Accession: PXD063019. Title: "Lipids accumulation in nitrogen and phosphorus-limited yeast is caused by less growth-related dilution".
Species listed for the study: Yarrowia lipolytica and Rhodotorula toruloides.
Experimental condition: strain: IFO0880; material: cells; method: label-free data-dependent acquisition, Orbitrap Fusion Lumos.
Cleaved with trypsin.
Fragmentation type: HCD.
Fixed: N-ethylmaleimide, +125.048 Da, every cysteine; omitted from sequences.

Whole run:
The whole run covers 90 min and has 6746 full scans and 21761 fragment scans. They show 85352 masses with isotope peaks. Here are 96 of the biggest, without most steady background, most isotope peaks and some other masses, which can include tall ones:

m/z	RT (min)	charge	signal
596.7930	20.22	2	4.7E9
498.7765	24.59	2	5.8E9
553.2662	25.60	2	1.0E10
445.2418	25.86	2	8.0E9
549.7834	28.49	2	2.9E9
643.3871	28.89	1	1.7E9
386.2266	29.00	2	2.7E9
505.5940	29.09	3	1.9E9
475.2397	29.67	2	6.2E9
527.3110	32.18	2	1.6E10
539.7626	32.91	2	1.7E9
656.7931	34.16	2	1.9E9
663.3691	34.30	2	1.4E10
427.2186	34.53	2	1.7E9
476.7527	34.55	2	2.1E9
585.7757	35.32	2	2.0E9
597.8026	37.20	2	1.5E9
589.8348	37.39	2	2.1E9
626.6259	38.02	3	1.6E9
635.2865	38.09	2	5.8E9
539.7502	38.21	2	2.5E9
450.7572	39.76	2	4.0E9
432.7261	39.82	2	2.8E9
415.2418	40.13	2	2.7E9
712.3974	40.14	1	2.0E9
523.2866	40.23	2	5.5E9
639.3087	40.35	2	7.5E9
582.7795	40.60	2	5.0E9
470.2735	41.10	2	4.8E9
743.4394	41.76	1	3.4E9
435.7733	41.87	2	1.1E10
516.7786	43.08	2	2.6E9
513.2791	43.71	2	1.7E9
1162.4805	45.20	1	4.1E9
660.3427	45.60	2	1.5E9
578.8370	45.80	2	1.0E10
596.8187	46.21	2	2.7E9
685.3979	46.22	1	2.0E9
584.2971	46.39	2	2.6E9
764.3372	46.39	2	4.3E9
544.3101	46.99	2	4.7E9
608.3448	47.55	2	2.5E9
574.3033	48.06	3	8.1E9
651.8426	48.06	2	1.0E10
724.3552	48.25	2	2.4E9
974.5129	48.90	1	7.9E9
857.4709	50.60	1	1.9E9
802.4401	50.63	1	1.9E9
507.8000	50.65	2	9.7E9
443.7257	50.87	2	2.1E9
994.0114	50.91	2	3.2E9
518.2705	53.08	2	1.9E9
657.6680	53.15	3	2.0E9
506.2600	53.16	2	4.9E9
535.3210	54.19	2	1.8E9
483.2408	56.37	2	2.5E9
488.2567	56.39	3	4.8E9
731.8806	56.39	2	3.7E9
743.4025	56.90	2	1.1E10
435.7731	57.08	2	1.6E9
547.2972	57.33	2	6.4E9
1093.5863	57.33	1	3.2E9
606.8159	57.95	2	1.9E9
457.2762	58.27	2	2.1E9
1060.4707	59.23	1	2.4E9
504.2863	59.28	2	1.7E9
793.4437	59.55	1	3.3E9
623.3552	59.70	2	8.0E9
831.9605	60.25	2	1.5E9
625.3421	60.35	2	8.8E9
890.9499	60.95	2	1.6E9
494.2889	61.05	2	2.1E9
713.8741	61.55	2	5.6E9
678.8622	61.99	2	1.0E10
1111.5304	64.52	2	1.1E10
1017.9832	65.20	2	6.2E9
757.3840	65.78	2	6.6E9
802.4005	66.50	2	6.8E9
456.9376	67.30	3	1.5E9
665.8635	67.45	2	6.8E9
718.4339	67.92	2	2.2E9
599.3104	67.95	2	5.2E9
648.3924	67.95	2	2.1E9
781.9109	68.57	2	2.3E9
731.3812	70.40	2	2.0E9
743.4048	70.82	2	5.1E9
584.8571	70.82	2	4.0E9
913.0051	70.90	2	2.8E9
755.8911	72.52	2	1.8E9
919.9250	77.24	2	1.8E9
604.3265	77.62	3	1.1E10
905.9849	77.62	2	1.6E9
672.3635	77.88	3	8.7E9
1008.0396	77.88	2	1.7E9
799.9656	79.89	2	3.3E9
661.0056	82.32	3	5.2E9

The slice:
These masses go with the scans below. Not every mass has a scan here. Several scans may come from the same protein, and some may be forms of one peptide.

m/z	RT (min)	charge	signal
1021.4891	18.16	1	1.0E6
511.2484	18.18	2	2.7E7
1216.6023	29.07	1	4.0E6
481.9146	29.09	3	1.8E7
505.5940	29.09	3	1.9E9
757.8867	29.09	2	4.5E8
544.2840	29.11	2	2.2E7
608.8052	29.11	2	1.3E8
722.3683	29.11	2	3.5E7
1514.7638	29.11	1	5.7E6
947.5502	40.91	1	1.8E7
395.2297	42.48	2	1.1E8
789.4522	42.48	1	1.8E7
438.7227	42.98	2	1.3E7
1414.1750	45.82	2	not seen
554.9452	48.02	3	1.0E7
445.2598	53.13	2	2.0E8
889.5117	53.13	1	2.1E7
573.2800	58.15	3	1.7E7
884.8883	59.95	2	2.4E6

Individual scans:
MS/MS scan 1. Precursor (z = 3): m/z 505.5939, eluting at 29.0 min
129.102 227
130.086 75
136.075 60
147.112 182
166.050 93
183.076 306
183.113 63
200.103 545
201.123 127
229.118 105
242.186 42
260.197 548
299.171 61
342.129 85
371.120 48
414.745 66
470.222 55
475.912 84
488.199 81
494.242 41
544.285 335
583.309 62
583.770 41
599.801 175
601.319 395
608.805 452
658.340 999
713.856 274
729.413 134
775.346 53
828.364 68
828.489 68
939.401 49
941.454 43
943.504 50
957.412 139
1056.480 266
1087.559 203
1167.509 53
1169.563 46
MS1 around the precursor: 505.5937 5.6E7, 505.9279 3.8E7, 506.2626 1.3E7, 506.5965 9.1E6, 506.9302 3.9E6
Sequence: AQVEGSDVKPEDIK [firm]
Protein: Iron-sulfur cluster biogenesis chaperone, mitochondrial (RHTO0S_10e00210g, A0A061B5K6)
Peaks accounted for:
129.102 227 y1-H2O
130.086 75 y1-NH3
136.075 60 ?
147.112 182 y1
166.050 93 ?
183.076 306 b2-NH3
183.113 63 ?
200.103 545 b2
201.123 127 internal VE-CO
229.118 105 internal VE
242.186 42 y2-H2O
260.197 548 y2
299.171 61 b3
342.129 85 internal PED
371.120 48 ?
414.745 66 y7++
470.222 55 internal KPED
475.912 84 ?
488.199 81 ?
494.242 41 ?
544.285 335 y10++
583.309 62 y5-H2O
583.770 41 ?
599.801 175 y11-H2O++
601.319 395 y5
608.805 452 y11++
658.340 999 y12++
713.856 274 y13-NH3++
729.413 134 y6
775.346 53 ?
828.364 68 ?
828.489 68 y7
939.401 49 ?
941.454 43 ?
943.504 50 y8
957.412 139 ?
1056.480 266 ?
1087.559 203 y10
1167.509 53 ?
1169.563 46 ?

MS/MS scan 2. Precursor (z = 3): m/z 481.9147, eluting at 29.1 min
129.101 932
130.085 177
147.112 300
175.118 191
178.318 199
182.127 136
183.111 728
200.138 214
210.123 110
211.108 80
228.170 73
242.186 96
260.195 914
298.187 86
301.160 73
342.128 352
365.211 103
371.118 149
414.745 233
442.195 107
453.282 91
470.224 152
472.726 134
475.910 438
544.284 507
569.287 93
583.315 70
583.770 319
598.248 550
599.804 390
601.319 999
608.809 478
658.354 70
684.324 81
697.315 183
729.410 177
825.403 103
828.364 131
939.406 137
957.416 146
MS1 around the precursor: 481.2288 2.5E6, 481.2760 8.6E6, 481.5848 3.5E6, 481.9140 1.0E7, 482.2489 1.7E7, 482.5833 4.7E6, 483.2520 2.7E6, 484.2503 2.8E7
Against scan 1, this peptide measures about 71.04 Da lighter. The two peak together, so the shorter may have broken off the longer in the ion source. Recurring here: scan 1's y1, y2, y5, y6, y7++, y10++, y11++ and y12++.
Sequence: QVEGSDVKPEDIK [firm]
Protein: Iron-sulfur cluster biogenesis chaperone, mitochondrial (RHTO0S_10e00210g, A0A061B5K6)
Peaks accounted for:
129.101 932 y1-H2O
130.085 177 y1-NH3
147.112 300 y1
175.118 191 ?
178.318 199 ?
182.127 136 ?
183.111 728 ?
200.138 214 a2
210.123 110 b2-H2O
211.108 80 b2-NH3
228.170 73 internal VK
242.186 96 y2-H2O
260.195 914 y2
298.187 86 ?
301.160 73 y5++
342.128 352 internal PED
365.211 103 y6++
371.118 149 ?
414.745 233 y7++
442.195 107 ?
453.282 91 ?
470.224 152 internal KPED
472.726 134 ?
475.910 438 parent-H2O+++
544.284 507 y10++
569.287 93 ?
583.315 70 y5-H2O
583.770 319 b11-H2O++
598.248 550 b6-H2O
599.804 390 y11-H2O++
601.319 999 y5
608.809 478 y11++
658.354 70 y12++
684.324 81 ?
697.315 183 b7-H2O
729.410 177 y6
825.403 103 b8-H2O
828.364 131 ?
939.406 137 ?
957.416 146 ?

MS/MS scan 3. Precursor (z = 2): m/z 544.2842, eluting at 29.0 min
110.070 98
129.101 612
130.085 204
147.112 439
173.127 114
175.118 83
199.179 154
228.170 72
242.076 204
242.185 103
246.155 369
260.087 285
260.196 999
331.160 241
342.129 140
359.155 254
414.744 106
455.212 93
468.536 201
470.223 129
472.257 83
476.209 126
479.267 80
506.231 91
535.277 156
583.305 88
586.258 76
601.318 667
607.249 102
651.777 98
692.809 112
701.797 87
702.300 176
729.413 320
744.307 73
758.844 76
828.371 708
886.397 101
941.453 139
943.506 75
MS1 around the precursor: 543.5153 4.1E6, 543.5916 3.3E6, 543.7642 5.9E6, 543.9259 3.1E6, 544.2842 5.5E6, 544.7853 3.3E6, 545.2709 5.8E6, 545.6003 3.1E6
Against scan 2, the neutral mass is about 356.17 Da lighter. The two peak together, so the shorter may have broken off the longer in the ion source. Recurring here: that scan's y1, y2, y5, y6 and y7++.
Sequence: GSDVKPEDIK [firm]
Protein: Iron-sulfur cluster biogenesis chaperone, mitochondrial (RHTO0S_10e00210g, A0A061B5K6)
Peaks accounted for:
110.070 98 ?
129.101 612 y1-H2O
130.085 204 y1-NH3
147.112 439 y1
173.127 114 ?
175.118 83 ?
199.179 154 ?
228.170 72 internal VK
242.076 204 b3-H2O
242.185 103 y2-H2O
246.155 369 ?
260.087 285 b3
260.196 999 y2
331.160 241 a4
342.129 140 internal PED
359.155 254 b4
414.744 106 y7++
455.212 93 internal PEDI
468.536 201 ?
470.223 129 b5-NH3
472.257 83 y8++
476.209 126 ?
479.267 80 ?
506.231 91 ?
535.277 156 parent-H2O++
583.305 88 y5-H2O
586.258 76 ?
601.318 667 y5
607.249 102 ?
651.777 98 ?
692.809 112 ?
701.797 87 ?
702.300 176 ?
729.413 320 y6
744.307 73 ?
758.844 76 ?
828.371 708 b8
886.397 101 ?
941.453 139 b9
943.506 75 y8

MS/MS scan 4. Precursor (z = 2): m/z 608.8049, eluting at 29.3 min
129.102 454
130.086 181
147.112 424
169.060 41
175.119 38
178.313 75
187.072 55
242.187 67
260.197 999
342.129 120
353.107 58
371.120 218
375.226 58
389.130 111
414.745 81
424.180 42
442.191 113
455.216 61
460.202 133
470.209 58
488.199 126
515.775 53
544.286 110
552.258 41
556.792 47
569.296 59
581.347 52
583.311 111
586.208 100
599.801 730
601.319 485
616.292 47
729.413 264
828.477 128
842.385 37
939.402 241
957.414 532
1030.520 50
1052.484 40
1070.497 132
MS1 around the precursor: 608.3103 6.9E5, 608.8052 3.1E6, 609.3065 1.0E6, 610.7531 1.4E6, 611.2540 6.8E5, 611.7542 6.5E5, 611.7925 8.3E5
Compared with scan 3, the neutral mass is about 129.04 Da heavier. The two peak together, so the shorter may have broken off the longer in the ion source. The peaks in common include scan 3's y1, y2, y5, y6 and y7++. Moved by the same mass: scan 3's b3 to 389.130 (b4 here), b4 to 488.199 (b5 here), b8 to 957.414 (b9 here), b9 to 1070.497 (b10 here).
Sequence: EGSDVKPEDIK [firm]
Protein: Iron-sulfur cluster biogenesis chaperone, mitochondrial (RHTO0S_10e00210g, A0A061B5K6)
Peaks accounted for:
129.102 454 y1-H2O
130.086 181 y1-NH3
147.112 424 y1
169.060 41 b2-H2O
175.119 38 ?
178.313 75 ?
187.072 55 b2
242.187 67 y2-H2O
260.197 999 y2
342.129 120 internal PED
353.107 58 ?
371.120 218 b4-H2O
375.226 58 y3
389.130 111 b4
414.745 81 y7++
424.180 42 ?
442.191 113 ?
455.216 61 internal PEDI
460.202 133 a5
470.209 58 b9-H2O++
488.199 126 b5
515.775 53 y9++
544.286 110 y10++
552.258 41 ?
556.792 47 ?
569.296 59 ?
581.347 52 ?
583.311 111 y5-H2O
586.208 100 ?
599.801 730 parent-H2O++
601.319 485 y5
616.292 47 b6
729.413 264 y6
828.477 128 y7
842.385 37 b8
939.402 241 b9-H2O
957.414 532 b9
1030.520 50 ?
1052.484 40 b10-H2O
1070.497 132 b10

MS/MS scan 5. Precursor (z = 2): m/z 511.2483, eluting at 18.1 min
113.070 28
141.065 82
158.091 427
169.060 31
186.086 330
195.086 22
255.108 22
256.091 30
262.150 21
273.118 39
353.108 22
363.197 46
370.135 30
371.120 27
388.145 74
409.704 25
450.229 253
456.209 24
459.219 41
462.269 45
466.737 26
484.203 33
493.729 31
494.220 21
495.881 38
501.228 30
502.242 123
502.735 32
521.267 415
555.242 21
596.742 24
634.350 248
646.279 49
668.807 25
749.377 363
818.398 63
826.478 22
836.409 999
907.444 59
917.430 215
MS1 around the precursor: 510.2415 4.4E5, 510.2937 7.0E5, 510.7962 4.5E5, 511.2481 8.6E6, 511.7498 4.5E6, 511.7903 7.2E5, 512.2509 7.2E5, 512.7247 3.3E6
Sequence: NASDLASTSR [firm]
Protein: RHTO0S28e01618g1_1 (RHTO0S_28e01618g, A0A061BNQ9)
Peaks accounted for:
113.070 28 ?
141.065 82 ?
158.091 427 a2
169.060 31 b2-NH3
186.086 330 b2
195.086 22 ?
255.108 22 b3-H2O
256.091 30 b3-NH3
262.150 21 y2
273.118 39 b3
353.108 22 ?
363.197 46 y3
370.135 30 b4-H2O
371.120 27 b4-NH3
388.145 74 b4
409.704 25 y8-H2O++
450.229 253 y4
456.209 24 ?
459.219 41 ?
462.269 45 ?
466.737 26 ?
484.203 33 b5-NH3
493.729 31 ?
494.220 21 ?
495.881 38 ?
501.228 30 b5
502.242 123 parent-H2O++
502.735 32 parent-NH3++
521.267 415 y5
555.242 21 b6-NH3
596.742 24 ?
634.350 248 y6
646.279 49 ?
668.807 25 ?
749.377 363 y7
818.398 63 y8-H2O
826.478 22 ?
836.409 999 y8
907.444 59 y9
917.430 215 ?

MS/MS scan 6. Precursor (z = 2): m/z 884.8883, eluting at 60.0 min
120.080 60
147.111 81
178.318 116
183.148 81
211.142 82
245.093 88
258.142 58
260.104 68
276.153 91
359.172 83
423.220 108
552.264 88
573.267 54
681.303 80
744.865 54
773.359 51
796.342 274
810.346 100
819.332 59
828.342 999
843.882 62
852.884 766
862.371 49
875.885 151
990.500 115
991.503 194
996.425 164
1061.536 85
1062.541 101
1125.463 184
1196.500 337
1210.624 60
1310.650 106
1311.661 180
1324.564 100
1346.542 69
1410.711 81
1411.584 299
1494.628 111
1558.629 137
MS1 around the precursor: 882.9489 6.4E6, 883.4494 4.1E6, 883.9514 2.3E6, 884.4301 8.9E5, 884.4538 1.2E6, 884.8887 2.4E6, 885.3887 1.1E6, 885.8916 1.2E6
Sequence: LPM[Oxidation]SQAEWEEEFEK [firm]
Protein: BY PROTMAP: gi|472586316|gb|EMS23844.1| cytochrome c oxidase assembly protein COX15 [Rhodosporidium toruloides NP11] gi|647397597|emb|CDR40753.1| RHTO0S05e06942g1_1 [Rhodosporidium toruloides] (FGENESH: predicted gene_12.145, A0A0K3CKD0)
Peaks accounted for:
120.080 60 imm. F
147.111 81 y1
178.318 116 ?
183.148 81 a2
211.142 82 b2
245.093 88 internal PM[Oxidation]
258.142 58 y2-H2O
260.104 68 ?
276.153 91 y2
359.172 83 ?
423.220 108 y3
552.264 88 y4
573.267 54 b5
681.303 80 y5
744.865 54 ?
773.359 51 ?
796.342 274 y13-CH4SO++
810.346 100 y6
819.332 59 y13-H2O++
828.342 999 y13++
843.882 62 ?
852.884 766 parent-CH4SO++
862.371 49 ?
875.885 151 parent-H2O++
990.500 115 ?
991.503 194 ?
996.425 164 y7
1061.536 85 ?
1062.541 101 ?
1125.463 184 y8
1196.500 337 y9
1210.624 60 ?
1310.650 106 ?
1311.661 180 ?
1324.564 100 y10
1346.542 69 b11
1410.711 81 ?
1411.584 299 y11
1494.628 111 y12-CH4SO
1558.629 137 y12

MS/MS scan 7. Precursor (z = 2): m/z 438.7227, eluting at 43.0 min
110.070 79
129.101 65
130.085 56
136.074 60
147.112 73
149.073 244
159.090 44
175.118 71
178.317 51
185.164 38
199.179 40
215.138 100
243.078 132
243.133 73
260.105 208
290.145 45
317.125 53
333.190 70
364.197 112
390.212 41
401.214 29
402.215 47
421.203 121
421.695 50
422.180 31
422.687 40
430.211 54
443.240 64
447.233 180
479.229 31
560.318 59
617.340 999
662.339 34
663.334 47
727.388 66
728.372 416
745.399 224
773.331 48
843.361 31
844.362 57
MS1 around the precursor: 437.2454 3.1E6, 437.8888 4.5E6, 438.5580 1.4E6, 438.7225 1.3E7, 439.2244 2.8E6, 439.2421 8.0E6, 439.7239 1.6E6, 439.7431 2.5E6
Sequence: MQGLGGWK [firm]
Protein: BY PROTMAP: gi|472586316|gb|EMS23844.1| cytochrome c oxidase assembly protein COX15 [Rhodosporidium toruloides NP11] gi|647397597|emb|CDR40753.1| RHTO0S05e06942g1_1 [Rhodosporidium toruloides] (FGENESH: predicted gene_12.145, A0A0K3CKD0)
Peaks accounted for:
110.070 79 ?
129.101 65 y1-H2O
130.085 56 y1-NH3
136.074 60 ?
147.112 73 y1
149.073 244 ?
159.090 44 imm. W
175.118 71 ?
178.317 51 ?
185.164 38 ?
199.179 40 ?
215.138 100 ?
243.078 132 b2-NH3
243.133 73 ?
260.105 208 b2
290.145 45 ?
317.125 53 b3
333.190 70 y2
364.197 112 ?
390.212 41 y3
401.214 29 ?
402.215 47 a4
421.203 121 ?
421.695 50 ?
422.180 31 ?
422.687 40 ?
430.211 54 b4
443.240 64 ?
447.233 180 y4
479.229 31 ?
560.318 59 y5
617.340 999 y6
662.339 34 ?
663.334 47 ?
727.388 66 ?
728.372 416 y7-NH3
745.399 224 y7
773.331 48 ?
843.361 31 ?
844.362 57 ?

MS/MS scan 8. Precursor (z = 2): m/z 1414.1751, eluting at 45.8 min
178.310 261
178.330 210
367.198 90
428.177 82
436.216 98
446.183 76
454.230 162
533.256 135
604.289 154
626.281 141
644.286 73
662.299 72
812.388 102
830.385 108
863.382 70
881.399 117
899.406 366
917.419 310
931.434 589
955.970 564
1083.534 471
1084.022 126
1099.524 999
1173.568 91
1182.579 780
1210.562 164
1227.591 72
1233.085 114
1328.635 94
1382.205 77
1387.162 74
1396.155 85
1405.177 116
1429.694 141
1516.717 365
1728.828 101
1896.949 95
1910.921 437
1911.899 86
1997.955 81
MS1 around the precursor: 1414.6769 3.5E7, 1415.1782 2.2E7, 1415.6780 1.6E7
Sequence: STSSTPTPASPPSISTTQPAPTEAEQEK [good]
Protein: AB hydrolase-1 domain-containing protein (FGENESH: predicted gene_16.66, A0A0K3CNH1)
Peaks accounted for:
178.310 261 ?
178.330 210 ?
367.198 90 internal PTPA
428.177 82 ?
436.216 98 ?
446.183 76 b5-H2O
454.230 162 internal PTPAS
533.256 135 y4
604.289 154 y5
626.281 141 ?
644.286 73 b7-H2O
662.299 72 b7
812.388 102 b9-H2O
830.385 108 b9
863.382 70 ?
881.399 117 ?
899.406 366 b10-H2O
917.419 310 b10
931.434 589 y8
955.970 564 y18++
1083.534 471 y21++
1084.022 126 ?
1099.524 999 y10
1173.568 91 y23-H2O++
1182.579 780 y23++
1210.562 164 y11-NH3
1227.591 72 y11
1233.085 114 y24++
1328.635 94 y12
1382.205 77 ?
1387.162 74 ?
1396.155 85 ?
1405.177 116 parent-H2O++
1429.694 141 y13
1516.717 365 y14
1728.828 101 b18
1896.949 95 b20
1910.921 437 y18
1911.899 86 ?
1997.955 81 y19

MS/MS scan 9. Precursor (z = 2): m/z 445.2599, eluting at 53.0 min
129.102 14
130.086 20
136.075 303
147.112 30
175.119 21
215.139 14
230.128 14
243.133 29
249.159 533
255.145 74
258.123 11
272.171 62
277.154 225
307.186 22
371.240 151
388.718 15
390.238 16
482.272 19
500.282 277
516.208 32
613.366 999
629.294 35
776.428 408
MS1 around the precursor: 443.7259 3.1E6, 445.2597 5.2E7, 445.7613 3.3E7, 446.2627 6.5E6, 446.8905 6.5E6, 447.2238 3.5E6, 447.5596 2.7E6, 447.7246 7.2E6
Sequence: IYLEVPR [firm]
Protein: RHTO0S28e01618g1_1 (RHTO0S_28e01618g, A0A061BNQ9)
Peaks accounted for:
129.102 14 ?
130.086 20 ?
136.075 303 imm. Y
147.112 30 ?
175.119 21 y1
215.139 14 internal LE-CO
230.128 14 ?
243.133 29 internal LE
249.159 533 a2
255.145 74 y2-NH3
258.123 11 ?
272.171 62 y2
277.154 225 b2
307.186 22 y5++
371.240 151 y3
388.718 15 y6++
390.238 16 b3
482.272 19 y4-H2O
500.282 277 y4
516.208 32 ?
613.366 999 y5
629.294 35 ?
776.428 408 y6

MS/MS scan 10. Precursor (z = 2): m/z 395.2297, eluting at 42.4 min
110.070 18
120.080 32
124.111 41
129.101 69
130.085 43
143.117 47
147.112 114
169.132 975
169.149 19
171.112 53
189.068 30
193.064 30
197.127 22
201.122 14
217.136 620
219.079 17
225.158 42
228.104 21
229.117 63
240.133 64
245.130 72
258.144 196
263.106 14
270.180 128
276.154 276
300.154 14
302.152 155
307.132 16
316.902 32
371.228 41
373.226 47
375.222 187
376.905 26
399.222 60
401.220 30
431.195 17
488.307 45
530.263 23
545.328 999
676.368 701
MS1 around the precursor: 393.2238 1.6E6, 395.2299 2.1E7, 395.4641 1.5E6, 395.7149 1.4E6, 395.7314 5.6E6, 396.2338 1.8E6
Sequence: LMGLVEK [firm]
Protein: RHTO0S28e01618g1_1 (RHTO0S_28e01618g, A0A061BNQ9)
Peaks accounted for:
110.070 18 ?
120.080 32 ?
124.111 41 ?
129.101 69 y1-H2O
130.085 43 y1-NH3
143.117 47 internal GL-CO
147.112 114 y1
169.132 975 ?
169.149 19 ?
171.112 53 internal GL
189.068 30 internal MG
193.064 30 ?
197.127 22 ?
201.122 14 internal VE-CO
217.136 620 a2
219.079 17 ?
225.158 42 ?
228.104 21 ?
229.117 63 internal VE
240.133 64 ?
245.130 72 b2
258.144 196 y2-H2O
263.106 14 ?
270.180 128 internal GLV
276.154 276 y2
300.154 14 ?
302.152 155 b3
307.132 16 ?
316.902 32 ?
371.228 41 ?
373.226 47 ?
375.222 187 y3
376.905 26 ?
399.222 60 internal GLVE
401.220 30 internal MGLV
431.195 17 ?
488.307 45 y4
530.263 23 ?
545.328 999 y5
676.368 701 y6

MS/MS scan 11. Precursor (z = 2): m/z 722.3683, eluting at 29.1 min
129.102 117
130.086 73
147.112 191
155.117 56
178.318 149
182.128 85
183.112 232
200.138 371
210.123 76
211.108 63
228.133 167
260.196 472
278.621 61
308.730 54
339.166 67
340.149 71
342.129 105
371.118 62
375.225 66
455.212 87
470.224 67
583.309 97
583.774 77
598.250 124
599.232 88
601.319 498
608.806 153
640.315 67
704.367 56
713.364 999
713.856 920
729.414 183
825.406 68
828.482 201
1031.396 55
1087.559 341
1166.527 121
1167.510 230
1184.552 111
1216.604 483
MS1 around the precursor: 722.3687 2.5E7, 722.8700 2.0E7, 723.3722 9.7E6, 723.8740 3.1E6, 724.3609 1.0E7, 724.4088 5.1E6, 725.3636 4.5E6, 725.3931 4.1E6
The same neutral mass as scan 2, in a different charge state and at about the same time. Shared peaks include that scan's y1, y2, y5, y6 and y11++.
Sequence: QVEGSDVKPEDIK [firm]
Protein: Iron-sulfur cluster biogenesis chaperone, mitochondrial (RHTO0S_10e00210g, A0A061B5K6)
Peaks accounted for:
129.102 117 y1-H2O
130.086 73 y1-NH3
147.112 191 y1
155.117 56 ?
178.318 149 ?
182.128 85 ?
183.112 232 ?
200.138 371 a2
210.123 76 b2-H2O
211.108 63 b2-NH3
228.133 167 b2
260.196 472 y2
278.621 61 ?
308.730 54 ?
339.166 67 b3-H2O
340.149 71 b3-NH3
342.129 105 internal PED
371.118 62 ?
375.225 66 y3
455.212 87 internal PEDI
470.224 67 internal KPED
583.309 97 y5-H2O
583.774 77 b11-H2O++
598.250 124 b6-H2O
599.232 88 b6-NH3
601.319 498 y5
608.806 153 y11++
640.315 67 b12-H2O++
704.367 56 ?
713.364 999 parent-H2O++
713.856 920 parent-NH3++
729.414 183 y6
825.406 68 b8-H2O
828.482 201 y7
1031.396 55 ?
1087.559 341 y10
1166.527 121 b11-H2O
1167.510 230 b11-NH3
1184.552 111 b11
1216.604 483 y11

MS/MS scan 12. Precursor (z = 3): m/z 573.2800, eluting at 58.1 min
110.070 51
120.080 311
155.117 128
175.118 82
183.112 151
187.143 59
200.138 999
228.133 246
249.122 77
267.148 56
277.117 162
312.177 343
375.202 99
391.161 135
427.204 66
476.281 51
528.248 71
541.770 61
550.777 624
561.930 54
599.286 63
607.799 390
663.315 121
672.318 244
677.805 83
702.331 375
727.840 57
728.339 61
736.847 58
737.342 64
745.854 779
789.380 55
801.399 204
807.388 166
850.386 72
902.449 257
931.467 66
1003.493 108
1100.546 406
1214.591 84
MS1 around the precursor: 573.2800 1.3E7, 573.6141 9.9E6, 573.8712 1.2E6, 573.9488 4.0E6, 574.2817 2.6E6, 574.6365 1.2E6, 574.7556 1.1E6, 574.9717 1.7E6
Sequence: NLFENPTTVQFDHR [firm]
Protein: BY PROTMAP: gi|472586316|gb|EMS23844.1| cytochrome c oxidase assembly protein COX15 [Rhodosporidium toruloides NP11] gi|647397597|emb|CDR40753.1| RHTO0S05e06942g1_1 [Rhodosporidium toruloides] (FGENESH: predicted gene_12.145, A0A0K3CKD0)
Peaks accounted for:
110.070 51 imm. H
120.080 311 imm. F
155.117 128 ?
175.118 82 y1
183.112 151 ?
187.143 59 ?
200.138 999 a2
228.133 246 b2
249.122 77 internal FE-CO
267.148 56 ?
277.117 162 internal FE
312.177 343 y2
375.202 99 b3
391.161 135 internal FEN
427.204 66 y3
476.281 51 ?
528.248 71 ?
541.770 61 y9-H2O++
550.777 624 y9++
561.930 54 ?
599.286 63 y10-NH3++
607.799 390 y10++
663.315 121 y11-H2O++
672.318 244 y11++
677.805 83 ?
702.331 375 y5
727.840 57 ?
728.339 61 ?
736.847 58 y12-H2O++
737.342 64 y12-NH3++
745.854 779 y12++
789.380 55 ?
801.399 204 y6
807.388 166 ?
850.386 72 ?
902.449 257 y7
931.467 66 ?
1003.493 108 y8
1100.546 406 y9
1214.591 84 y10

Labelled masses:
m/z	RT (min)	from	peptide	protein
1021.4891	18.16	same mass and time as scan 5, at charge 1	NASDLASTSR	RHTO0S28e01618g1_1 (A0A061BNQ9)
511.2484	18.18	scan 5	NASDLASTSR	RHTO0S28e01618g1_1 (A0A061BNQ9)
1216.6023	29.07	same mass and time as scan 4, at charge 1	EGSDVKPEDIK	Iron-sulfur cluster biogenesis chaperone, mitochondrial (A0A061B5K6)
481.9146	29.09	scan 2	QVEGSDVKPEDIK	Iron-sulfur cluster biogenesis chaperone, mitochondrial (A0A061B5K6)
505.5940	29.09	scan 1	AQVEGSDVKPEDIK	Iron-sulfur cluster biogenesis chaperone, mitochondrial (A0A061B5K6)
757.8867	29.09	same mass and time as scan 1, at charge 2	AQVEGSDVKPEDIK	Iron-sulfur cluster biogenesis chaperone, mitochondrial (A0A061B5K6)
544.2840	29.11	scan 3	GSDVKPEDIK	Iron-sulfur cluster biogenesis chaperone, mitochondrial (A0A061B5K6)
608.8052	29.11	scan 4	EGSDVKPEDIK	Iron-sulfur cluster biogenesis chaperone, mitochondrial (A0A061B5K6)
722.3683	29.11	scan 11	QVEGSDVKPEDIK	Iron-sulfur cluster biogenesis chaperone, mitochondrial (A0A061B5K6)
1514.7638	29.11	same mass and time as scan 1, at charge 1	AQVEGSDVKPEDIK	Iron-sulfur cluster biogenesis chaperone, mitochondrial (A0A061B5K6)
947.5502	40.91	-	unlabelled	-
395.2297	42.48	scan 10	LMGLVEK	RHTO0S28e01618g1_1 (A0A061BNQ9)
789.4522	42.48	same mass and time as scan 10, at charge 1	LMGLVEK	RHTO0S28e01618g1_1 (A0A061BNQ9)
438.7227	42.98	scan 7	MQGLGGWK	BY PROTMAP: gi|472586316|gb|EMS23844.1| cytochrome c oxidase assembly protein COX15 [Rhodosporidium toruloides NP11] gi|647397597|emb|CDR40753.1| RHTO0S05e06942g1_1 [Rhodosporidium toruloides] (A0A0K3CKD0)
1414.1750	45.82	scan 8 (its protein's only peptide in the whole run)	STSSTPTPASPPSISTTQPAPTEAEQEK	AB hydrolase-1 domain-containing protein (A0A0K3CNH1) (rests on one peptide)
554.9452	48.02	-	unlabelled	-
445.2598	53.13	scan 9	IYLEVPR	RHTO0S28e01618g1_1 (A0A061BNQ9)
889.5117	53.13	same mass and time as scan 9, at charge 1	IYLEVPR	RHTO0S28e01618g1_1 (A0A061BNQ9)
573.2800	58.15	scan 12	NLFENPTTVQFDHR	BY PROTMAP: gi|472586316|gb|EMS23844.1| cytochrome c oxidase assembly protein COX15 [Rhodosporidium toruloides NP11] gi|647397597|emb|CDR40753.1| RHTO0S05e06942g1_1 [Rhodosporidium toruloides] (A0A0K3CKD0)
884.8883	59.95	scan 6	LPM[Oxidation]SQAEWEEEFEK	BY PROTMAP: gi|472586316|gb|EMS23844.1| cytochrome c oxidase assembly protein COX15 [Rhodosporidium toruloides NP11] gi|647397597|emb|CDR40753.1| RHTO0S05e06942g1_1 [Rhodosporidium toruloides] (A0A0K3CKD0)

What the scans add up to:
- Scans 1, 2, 3, 4 and 11: 4 peptides of Iron-sulfur cluster biogenesis chaperone, mitochondrial (RHTO0S_10e00210g, A0A061B5K6). These scans cover residues 605-618 of its 660 residues.
- Scans 5, 9 and 10: 3 peptides of RHTO0S28e01618g1_1 (RHTO0S_28e01618g, A0A061BNQ9). These scans cover residues 51-60, 130-136 and 437-443 of its 465 residues.
- Scans 6, 7 and 12: 3 peptides of BY PROTMAP: gi|472586316|gb|EMS23844.1| cytochrome c oxidase assembly protein COX15 [Rhodosporidium toruloides NP11] gi|647397597|emb|CDR40753.1| RHTO0S05e06942g1_1 [Rhodosporidium toruloides] (FGENESH: predicted gene_12.145, A0A0K3CKD0). These scans cover residues 177-190, 323-330 and 411-424 of its 531 residues.